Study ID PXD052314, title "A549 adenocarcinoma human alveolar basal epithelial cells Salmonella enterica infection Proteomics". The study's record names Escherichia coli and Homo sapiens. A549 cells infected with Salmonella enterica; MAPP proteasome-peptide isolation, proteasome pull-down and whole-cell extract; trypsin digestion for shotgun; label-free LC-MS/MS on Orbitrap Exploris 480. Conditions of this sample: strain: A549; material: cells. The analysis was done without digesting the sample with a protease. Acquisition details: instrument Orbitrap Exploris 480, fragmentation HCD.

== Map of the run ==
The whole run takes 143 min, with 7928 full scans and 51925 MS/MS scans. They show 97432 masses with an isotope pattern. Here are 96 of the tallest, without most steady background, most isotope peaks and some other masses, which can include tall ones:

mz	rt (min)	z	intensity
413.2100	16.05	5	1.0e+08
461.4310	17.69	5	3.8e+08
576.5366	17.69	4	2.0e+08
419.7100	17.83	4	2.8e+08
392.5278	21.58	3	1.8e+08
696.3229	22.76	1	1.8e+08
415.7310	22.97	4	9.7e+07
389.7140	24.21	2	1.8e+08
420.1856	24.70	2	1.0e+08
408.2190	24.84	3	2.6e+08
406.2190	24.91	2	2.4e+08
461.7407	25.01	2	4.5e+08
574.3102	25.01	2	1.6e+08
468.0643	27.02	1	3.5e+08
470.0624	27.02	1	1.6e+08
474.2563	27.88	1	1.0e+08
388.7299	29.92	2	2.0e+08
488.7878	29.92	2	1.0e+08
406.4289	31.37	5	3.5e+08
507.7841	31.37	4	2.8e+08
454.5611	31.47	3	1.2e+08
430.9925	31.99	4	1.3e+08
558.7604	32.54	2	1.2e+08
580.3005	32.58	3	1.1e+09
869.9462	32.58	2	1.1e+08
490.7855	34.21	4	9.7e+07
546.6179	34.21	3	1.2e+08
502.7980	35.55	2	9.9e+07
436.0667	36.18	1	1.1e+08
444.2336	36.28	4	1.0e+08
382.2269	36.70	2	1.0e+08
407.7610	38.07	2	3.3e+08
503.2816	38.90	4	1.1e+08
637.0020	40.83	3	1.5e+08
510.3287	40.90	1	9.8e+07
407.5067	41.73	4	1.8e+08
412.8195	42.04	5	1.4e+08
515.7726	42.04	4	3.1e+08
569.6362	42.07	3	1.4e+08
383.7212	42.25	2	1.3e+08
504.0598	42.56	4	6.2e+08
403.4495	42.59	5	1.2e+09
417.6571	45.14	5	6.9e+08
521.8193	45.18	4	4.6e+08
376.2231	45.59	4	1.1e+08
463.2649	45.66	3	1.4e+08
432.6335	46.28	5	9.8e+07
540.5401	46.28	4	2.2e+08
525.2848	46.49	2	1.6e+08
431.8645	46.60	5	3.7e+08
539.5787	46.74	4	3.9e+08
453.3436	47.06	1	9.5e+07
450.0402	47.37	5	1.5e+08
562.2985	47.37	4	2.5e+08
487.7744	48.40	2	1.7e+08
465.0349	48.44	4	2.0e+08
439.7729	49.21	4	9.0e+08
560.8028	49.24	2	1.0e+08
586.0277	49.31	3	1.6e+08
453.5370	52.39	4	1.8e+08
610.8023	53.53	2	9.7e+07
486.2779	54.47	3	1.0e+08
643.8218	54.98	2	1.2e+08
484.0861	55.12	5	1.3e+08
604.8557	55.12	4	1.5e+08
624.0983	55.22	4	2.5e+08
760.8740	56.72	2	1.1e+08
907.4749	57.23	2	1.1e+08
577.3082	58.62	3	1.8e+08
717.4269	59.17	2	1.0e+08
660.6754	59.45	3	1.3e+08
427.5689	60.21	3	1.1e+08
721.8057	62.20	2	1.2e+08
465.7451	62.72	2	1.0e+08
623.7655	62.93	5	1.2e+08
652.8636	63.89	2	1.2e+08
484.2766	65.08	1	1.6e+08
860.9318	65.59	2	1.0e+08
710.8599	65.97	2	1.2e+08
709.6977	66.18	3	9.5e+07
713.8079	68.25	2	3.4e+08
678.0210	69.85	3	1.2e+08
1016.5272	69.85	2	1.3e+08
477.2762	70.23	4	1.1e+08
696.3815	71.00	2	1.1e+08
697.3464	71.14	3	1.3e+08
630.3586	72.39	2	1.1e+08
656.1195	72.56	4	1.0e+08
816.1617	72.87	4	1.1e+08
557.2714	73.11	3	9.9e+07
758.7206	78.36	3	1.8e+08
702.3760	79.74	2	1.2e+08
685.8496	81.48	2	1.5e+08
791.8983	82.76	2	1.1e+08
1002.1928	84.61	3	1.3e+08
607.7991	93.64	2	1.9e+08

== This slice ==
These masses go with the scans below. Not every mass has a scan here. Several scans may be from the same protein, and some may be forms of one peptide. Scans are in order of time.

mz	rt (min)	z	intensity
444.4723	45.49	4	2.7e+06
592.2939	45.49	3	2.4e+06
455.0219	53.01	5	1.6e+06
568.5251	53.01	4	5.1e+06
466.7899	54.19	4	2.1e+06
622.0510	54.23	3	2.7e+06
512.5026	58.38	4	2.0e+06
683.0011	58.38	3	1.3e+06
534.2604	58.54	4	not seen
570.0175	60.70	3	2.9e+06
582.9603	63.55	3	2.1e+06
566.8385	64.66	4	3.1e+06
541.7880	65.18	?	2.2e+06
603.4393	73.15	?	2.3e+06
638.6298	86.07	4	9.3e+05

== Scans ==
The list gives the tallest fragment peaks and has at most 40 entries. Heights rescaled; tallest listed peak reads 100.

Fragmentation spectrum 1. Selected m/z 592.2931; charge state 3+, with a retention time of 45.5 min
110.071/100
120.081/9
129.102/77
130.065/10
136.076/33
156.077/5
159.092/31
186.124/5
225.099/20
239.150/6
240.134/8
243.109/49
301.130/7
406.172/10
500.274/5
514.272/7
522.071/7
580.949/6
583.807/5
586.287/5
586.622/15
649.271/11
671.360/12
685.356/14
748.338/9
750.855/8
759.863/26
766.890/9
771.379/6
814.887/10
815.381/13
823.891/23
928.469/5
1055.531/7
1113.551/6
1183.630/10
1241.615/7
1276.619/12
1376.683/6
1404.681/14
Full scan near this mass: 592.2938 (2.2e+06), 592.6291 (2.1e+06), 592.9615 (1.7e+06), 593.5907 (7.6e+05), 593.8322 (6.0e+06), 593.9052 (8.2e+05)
Fragment matches: 243.109 -> y2 | 406.172 -> y3 | 649.271 -> y5 | 748.338 -> y6 | 759.863 -> y13++ | 823.891 -> y14++ | 928.469 -> b8 | 514.272 -> b9++ | 1183.630 -> b11 | 685.356 -> b12++ | 766.890 -> b13++ | 225.099 -> y2-H2O | 750.855 -> y13-H2O++ | 814.887 -> y14-H2O++ | 815.381 -> y14-NH3++ | 239.150 -> b2-H2O | 240.134 -> b2-NH3 | 120.081 -> b2-H2O++ | 583.807 -> b11-NH3++ | 586.287 -> p-H2O+++ | 586.622 -> p-NH3+++ | 301.130 -> int. YH | 110.071 -> Imm-H | 136.076 -> Imm-Y | 159.092 -> Imm-W
Peptide: KQTGRPEMVVGWYHS
Chance of being right: 99%
Lower-ranked matches: none
Source protein: 26S proteasome non-ATPase regulatory subunit 14 (PSMD14, O00487)

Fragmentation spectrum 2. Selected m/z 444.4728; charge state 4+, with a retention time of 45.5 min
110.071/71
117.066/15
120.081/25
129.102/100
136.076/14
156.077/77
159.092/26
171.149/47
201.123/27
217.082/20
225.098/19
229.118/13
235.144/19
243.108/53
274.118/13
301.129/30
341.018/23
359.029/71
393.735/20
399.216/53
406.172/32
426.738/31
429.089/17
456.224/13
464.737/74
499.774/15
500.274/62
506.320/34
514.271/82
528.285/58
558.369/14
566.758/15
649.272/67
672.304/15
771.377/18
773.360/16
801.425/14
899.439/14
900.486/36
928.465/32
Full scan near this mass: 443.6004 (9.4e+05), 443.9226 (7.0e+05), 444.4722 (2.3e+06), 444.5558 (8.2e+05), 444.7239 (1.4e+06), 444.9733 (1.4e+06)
The same neutral mass as scan 1, in a different charge state and at about the same time. Shared peaks include that scan's b8, b9++, y2, y3 and y5.
Fragment matches: 243.108 -> y2 | 406.172 -> y3 | 649.272 -> y5 | 399.216 -> b7++ | 928.465 -> b8 | 464.737 -> b8++ | 514.271 -> b9++ | 225.098 -> y2-H2O | 120.081 -> b2-H2O++ | 456.224 -> b8-NH3++ | 301.129 -> int. YH | 110.071 -> Imm-H | 136.076 -> Imm-Y | 159.092 -> Imm-W
Peptide: KQTGRPEMVVGWYHS
Chance of being right: 90%
Lower-ranked matches: none
Source protein: 26S proteasome non-ATPase regulatory subunit 14 (PSMD14, O00487)

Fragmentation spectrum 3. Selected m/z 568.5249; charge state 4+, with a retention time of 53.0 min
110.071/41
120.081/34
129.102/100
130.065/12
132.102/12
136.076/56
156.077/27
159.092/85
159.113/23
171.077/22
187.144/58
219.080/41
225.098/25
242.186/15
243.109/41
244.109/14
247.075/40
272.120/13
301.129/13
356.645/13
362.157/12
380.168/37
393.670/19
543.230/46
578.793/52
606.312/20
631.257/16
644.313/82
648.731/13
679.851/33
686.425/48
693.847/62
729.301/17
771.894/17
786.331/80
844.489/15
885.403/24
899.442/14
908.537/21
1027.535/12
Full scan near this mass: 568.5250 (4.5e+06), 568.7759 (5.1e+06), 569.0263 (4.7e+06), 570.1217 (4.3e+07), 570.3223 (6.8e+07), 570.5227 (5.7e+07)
Fragment matches: 156.077 -> y1 | 243.109 -> y2 | 380.168 -> y3 | 543.230 -> y4 | 272.120 -> y4++ | 786.331 -> y6 | 393.670 -> y6++ | 885.403 -> y7 | 247.075 -> b2 | 1027.535 -> b9 | 578.793 -> b10++ | 644.313 -> b11++ | 693.847 -> b12++ | 771.894 -> b14++ | 225.098 -> y2-H2O | 362.157 -> y3-H2O | 219.080 -> a2 | 242.186 -> int. LK | 244.109 -> int. GW | 301.129 -> int. YH | 110.071 -> Imm-H | 136.076 -> Imm-Y | 159.092 -> Imm-W
Peptide: DMLKQTGRPEMVVGWYHSH
Chance of being right: 99%
Lower-ranked matches: none
Source protein: 26S proteasome non-ATPase regulatory subunit 14 (PSMD14, O00487)

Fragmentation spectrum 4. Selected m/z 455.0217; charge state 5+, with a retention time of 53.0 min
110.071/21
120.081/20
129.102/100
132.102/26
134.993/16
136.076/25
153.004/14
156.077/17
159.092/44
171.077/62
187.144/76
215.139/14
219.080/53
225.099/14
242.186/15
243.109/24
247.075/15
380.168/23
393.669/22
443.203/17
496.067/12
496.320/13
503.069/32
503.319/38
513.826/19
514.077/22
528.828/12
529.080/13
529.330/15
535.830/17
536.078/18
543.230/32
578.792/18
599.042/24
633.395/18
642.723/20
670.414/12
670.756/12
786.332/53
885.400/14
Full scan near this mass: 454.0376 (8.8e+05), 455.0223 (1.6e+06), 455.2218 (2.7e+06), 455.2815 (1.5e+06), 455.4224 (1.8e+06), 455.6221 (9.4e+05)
The same neutral mass as scan 3, at another charge and at about the same time. The peaks in common include that scan's b10++, y1, y2, y3, y4, y6, y6++ and y7.
Fragment matches: 156.077 -> y1 | 243.109 -> y2 | 380.168 -> y3 | 543.230 -> y4 | 786.332 -> y6 | 393.669 -> y6++ | 885.400 -> y7 | 443.203 -> y7++ | 247.075 -> b2 | 578.792 -> b10++ | 225.099 -> y2-H2O | 219.080 -> a2 | 110.071 -> Imm-H | 136.076 -> Imm-Y | 159.092 -> Imm-W
Peptide: DMLKQTGRPEMVVGWYHSH
Chance of being right: 90%
Lower-ranked matches: none
Source protein: 26S proteasome non-ATPase regulatory subunit 14 (PSMD14, O00487)

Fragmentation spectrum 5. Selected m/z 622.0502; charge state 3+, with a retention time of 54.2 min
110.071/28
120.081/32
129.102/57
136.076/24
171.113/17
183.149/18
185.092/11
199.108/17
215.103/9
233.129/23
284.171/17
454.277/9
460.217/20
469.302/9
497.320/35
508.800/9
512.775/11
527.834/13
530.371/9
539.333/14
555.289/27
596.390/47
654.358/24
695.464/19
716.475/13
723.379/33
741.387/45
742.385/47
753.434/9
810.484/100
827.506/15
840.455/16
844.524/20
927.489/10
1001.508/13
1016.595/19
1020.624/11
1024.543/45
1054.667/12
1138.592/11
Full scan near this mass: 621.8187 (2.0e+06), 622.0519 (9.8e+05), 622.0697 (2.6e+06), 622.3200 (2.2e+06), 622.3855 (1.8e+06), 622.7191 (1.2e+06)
Fragment matches: 530.371 -> y5 | 716.475 -> y7 | 844.524 -> y8 | 1054.667 -> y10 | 527.834 -> y10++ | 497.320 -> b5 | 596.390 -> b6 | 695.464 -> b7 | 810.484 -> b8 | 454.277 -> b9++ | 1020.624 -> b10 | 827.506 -> y8-NH3
Peptide: RAVAVVVDPIQSVKGKVV
Chance of being right: 90%
Lower-ranked matches: none
Source protein: 26S proteasome non-ATPase regulatory subunit 14 (PSMD14, O00487)

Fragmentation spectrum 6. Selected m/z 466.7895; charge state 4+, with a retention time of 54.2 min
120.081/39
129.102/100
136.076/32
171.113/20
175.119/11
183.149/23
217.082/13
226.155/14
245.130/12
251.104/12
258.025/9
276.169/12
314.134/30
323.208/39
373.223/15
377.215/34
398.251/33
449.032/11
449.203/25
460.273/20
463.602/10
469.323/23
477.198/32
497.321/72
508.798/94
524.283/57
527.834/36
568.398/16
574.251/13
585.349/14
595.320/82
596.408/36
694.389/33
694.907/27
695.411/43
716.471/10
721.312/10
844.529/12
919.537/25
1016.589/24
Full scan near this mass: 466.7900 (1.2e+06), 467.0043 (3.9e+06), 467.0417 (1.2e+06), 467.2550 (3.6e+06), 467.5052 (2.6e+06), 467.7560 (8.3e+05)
Same neutral mass as scan 5, at another charge and at about the same time. The peaks in common include that scan's b5, y7, y8 and y10++.
Fragment matches: 716.471 -> y7 | 844.529 -> y8 | 527.834 -> y10++ | 585.349 -> y11++ | 398.251 -> b4 | 497.321 -> b5 | 469.323 -> a5
Peptide: RAVAVVVDPIQSVKGKVV
Chance of being right: 90%
Lower-ranked matches: none
Source protein: 26S proteasome non-ATPase regulatory subunit 14 (PSMD14, O00487)
Likely interfering peptide: PTDYPFKPPKVAFTTR (4+, m/z 467.00): 175.119 -> y1 | 276.169 -> y2 | 314.134 -> b3 | 377.215 -> y3 | 477.198 -> b4 | 524.283 -> y4 | 574.251 -> b5 | 595.320 -> y5 | 694.389 -> y6 | 919.537 -> y8 | 1016.589 -> y9

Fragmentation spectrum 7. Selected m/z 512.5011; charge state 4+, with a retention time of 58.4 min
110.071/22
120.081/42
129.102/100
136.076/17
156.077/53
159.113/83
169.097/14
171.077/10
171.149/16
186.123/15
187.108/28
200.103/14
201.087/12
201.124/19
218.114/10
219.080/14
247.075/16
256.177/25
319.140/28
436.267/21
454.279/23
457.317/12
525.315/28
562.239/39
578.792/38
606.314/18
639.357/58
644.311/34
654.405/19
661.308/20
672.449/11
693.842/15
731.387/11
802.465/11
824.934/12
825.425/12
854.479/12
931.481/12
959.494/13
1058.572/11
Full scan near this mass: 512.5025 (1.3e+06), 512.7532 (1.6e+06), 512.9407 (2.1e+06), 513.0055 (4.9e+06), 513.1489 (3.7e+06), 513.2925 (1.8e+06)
Against scan 3, this peptide measures about 224.10 Da lighter. Shared peaks include that scan's b2, b10++, b11++, b12++ and y1. Moved by the same mass: scan 3's y4 to 319.140 (y2 here), y6 to 562.239 (y4 here), y7 to 661.308 (y5 here).
Fragment matches: 156.077 -> y1 | 319.140 -> y2 | 562.239 -> y4 | 661.308 -> y5 | 247.075 -> b2 | 578.792 -> b10++ | 644.311 -> b11++ | 693.842 -> b12++ | 219.080 -> a2 | 110.071 -> Imm-H | 136.076 -> Imm-Y
Peptide: DMLKQTGRPEMVVGWYH
Chance of being right: 90%
Lower-ranked matches: none
Source protein: 26S proteasome non-ATPase regulatory subunit 14 (PSMD14, O00487)

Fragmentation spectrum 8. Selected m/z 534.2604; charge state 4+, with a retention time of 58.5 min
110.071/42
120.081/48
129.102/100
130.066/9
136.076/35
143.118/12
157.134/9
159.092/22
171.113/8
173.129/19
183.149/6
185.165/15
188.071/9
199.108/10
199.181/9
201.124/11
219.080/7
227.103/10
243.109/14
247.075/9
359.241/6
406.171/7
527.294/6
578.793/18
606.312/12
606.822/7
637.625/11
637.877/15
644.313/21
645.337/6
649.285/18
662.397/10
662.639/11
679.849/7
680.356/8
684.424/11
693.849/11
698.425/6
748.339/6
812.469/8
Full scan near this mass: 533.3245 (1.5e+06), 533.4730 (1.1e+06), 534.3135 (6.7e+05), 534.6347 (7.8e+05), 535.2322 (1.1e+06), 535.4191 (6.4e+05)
Against scan 7, the neutral mass is about 87.04 Da heavier. Recurring here: scan 7's b2, b10++, b11++ and b12++. Shifted by that mass: scan 7's y1 to 243.109 (y2 here), y2 to 406.171 (y3 here), y5 to 748.339 (y6 here).
Fragment matches: 243.109 -> y2 | 406.171 -> y3 | 748.339 -> y6 | 247.075 -> b2 | 578.793 -> b10++ | 644.313 -> b11++ | 693.849 -> b12++ | 219.080 -> a2 | 110.071 -> Imm-H | 136.076 -> Imm-Y | 159.092 -> Imm-W
Peptide: DMLKQTGRPEMVVGWYHS
Chance of being right: 90%
Lower-ranked matches: none
Source protein: 26S proteasome non-ATPase regulatory subunit 14 (PSMD14, O00487)

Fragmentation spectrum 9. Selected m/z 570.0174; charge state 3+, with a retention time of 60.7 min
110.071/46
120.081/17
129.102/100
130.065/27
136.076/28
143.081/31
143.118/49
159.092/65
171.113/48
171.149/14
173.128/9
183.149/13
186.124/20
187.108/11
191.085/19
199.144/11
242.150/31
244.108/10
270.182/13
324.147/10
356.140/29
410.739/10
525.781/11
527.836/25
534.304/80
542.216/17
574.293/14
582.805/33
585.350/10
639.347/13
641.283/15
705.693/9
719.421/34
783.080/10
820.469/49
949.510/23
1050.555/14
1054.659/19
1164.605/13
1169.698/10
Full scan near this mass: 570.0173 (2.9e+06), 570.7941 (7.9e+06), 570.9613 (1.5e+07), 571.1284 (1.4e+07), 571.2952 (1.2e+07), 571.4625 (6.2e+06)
Compared with scan 6, the neutral mass is about 156.10 Da lighter. Shared peaks include scan 6's y10++ and y11++. Moved by the same mass: scan 6's b4 to 242.150 (b3 here).
Fragment matches: 173.128 -> y3++ | 1054.659 -> y10 | 527.836 -> y10++ | 1169.698 -> y11 | 585.350 -> y11++ | 171.113 -> b2 | 242.150 -> b3 | 199.144 -> y2-H2O | 143.118 -> a2
Peptide: AVAVVVDPIQSVKGKVV
Chance of being right: 90%
Lower-ranked matches: none
Source protein: 26S proteasome non-ATPase regulatory subunit 14 (PSMD14, O00487)

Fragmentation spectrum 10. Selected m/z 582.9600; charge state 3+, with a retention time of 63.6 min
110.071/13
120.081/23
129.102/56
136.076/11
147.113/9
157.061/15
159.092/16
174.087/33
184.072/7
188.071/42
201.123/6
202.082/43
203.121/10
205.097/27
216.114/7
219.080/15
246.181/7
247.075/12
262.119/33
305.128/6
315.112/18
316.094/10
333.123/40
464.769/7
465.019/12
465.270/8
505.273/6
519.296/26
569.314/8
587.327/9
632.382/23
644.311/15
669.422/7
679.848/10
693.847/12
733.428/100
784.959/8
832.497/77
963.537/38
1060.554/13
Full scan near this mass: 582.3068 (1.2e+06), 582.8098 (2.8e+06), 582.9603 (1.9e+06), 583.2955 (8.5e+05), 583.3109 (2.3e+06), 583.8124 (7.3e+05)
Against scan 7, the neutral mass is about 300.12 Da lighter. Shared peaks include that scan's b2, b11++ and b12++. Shifted by that mass: that scan's y4 to 262.119 (y2 here).
Fragment matches: 205.097 -> y1 | 262.119 -> y2 | 247.075 -> b2 | 644.311 -> b11++ | 693.847 -> b12++ | 219.080 -> a2 | 159.092 -> Imm-W
Peptide: DMLKQTGRPEMVVGW
Chance of being right: 90%
Lower-ranked matches: none
Source protein: 26S proteasome non-ATPase regulatory subunit 14 (PSMD14, O00487)

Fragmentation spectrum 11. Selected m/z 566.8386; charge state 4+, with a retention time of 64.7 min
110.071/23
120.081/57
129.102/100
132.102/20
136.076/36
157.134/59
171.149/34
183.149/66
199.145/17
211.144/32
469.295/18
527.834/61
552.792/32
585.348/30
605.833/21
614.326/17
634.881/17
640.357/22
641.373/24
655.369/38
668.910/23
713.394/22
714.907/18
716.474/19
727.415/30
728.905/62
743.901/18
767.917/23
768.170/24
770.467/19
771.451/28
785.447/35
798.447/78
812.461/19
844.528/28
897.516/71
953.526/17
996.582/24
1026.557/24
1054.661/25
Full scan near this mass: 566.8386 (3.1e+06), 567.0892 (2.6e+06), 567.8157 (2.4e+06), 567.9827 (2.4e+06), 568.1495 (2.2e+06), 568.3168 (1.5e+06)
Compared with scan 6, the neutral mass is about 400.20 Da heavier. Shared peaks include scan 6's y7, y8, y10++ and y11++. Shifted by that mass: scan 6's b4 to 798.447 (b8 here), b5 to 897.516 (b9 here).
Fragment matches: 716.474 -> y7 | 844.528 -> y8 | 1054.661 -> y10 | 527.834 -> y10++ | 585.348 -> y11++ | 634.881 -> y12++ | 727.415 -> b7 | 798.447 -> b8 | 897.516 -> b9 | 996.582 -> b10 | 199.145 -> y2-H2O | 157.134 -> a2
Peptide: ALSERAVAVVVDPIQSVKGKVV
Chance of being right: 90%
Lower-ranked matches: none
Source protein: 26S proteasome non-ATPase regulatory subunit 14 (PSMD14, O00487)

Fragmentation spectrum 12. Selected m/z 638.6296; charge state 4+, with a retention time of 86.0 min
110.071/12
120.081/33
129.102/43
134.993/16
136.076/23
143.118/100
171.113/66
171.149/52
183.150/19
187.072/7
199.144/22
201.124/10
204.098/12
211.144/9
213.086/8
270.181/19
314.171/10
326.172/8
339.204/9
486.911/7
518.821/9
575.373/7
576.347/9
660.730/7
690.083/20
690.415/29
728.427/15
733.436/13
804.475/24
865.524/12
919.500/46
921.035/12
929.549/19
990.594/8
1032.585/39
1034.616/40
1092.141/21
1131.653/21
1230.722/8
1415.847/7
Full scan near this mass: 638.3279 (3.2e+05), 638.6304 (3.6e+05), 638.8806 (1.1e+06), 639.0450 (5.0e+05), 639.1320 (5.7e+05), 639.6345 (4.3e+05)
Fragment matches: 204.098 -> y2 | 733.436 -> y6 | 804.475 -> y7 | 919.500 -> y8 | 1032.585 -> y9 | 1131.653 -> y10 | 1230.722 -> y11 | 1415.847 -> y13 | 865.524 -> y16++ | 929.549 -> y17++ | 1034.616 -> y19++ | 690.083 -> y19+++ | 1092.141 -> y20++ | 728.427 -> y20+++ | 171.113 -> b2 | 270.181 -> b3 | 187.072 -> y2-NH3 | 921.035 -> y17-NH3++ | 143.118 -> a2 | 171.149 -> int. VV-CO | 183.150 -> int. PI-CO | 199.144 -> int. VV | 211.144 -> int. PI | 213.086 -> int. DP | 314.171 -> int. VVD | 326.172 -> int. DPI | 339.204 -> int. PIQ | 120.081 -> Imm-F | 690.415 -> y19+++ isotope
Peptide: AVVVDPIQSVKGKVVIDAFRLINA
Chance of being right: 99%
Lower-ranked matches: none
Source protein: 26S proteasome non-ATPase regulatory subunit 14 (PSMD14, O00487)

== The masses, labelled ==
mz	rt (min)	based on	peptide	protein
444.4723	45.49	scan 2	KQTGRPEMVVGWYHS	PSMD14
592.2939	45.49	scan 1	KQTGRPEMVVGWYHS	PSMD14
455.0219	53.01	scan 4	DMLKQTGRPEMVVGWYHSH	PSMD14
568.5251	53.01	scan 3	DMLKQTGRPEMVVGWYHSH	PSMD14
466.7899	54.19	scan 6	RAVAVVVDPIQSVKGKVV	PSMD14
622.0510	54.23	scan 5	RAVAVVVDPIQSVKGKVV	PSMD14
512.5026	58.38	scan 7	DMLKQTGRPEMVVGWYH	PSMD14
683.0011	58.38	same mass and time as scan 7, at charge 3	DMLKQTGRPEMVVGWYH	PSMD14
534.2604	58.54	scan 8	DMLKQTGRPEMVVGWYHS	PSMD14
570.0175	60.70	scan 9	AVAVVVDPIQSVKGKVV	PSMD14
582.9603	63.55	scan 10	DMLKQTGRPEMVVGW	PSMD14
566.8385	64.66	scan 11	ALSERAVAVVVDPIQSVKGKVV	PSMD14
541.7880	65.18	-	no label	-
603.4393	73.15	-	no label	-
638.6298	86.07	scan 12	AVVVDPIQSVKGKVVIDAFRLINA	PSMD14

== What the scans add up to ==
- Scans 1, 2, 3, 4, 5, 6, 7, 8, 9, 10, 11 and 12: 9 peptides of 26S proteasome non-ATPase regulatory subunit 14 (PSMD14, O00487). These scans cover residues 97-115 and 135-165 of its 310 residues.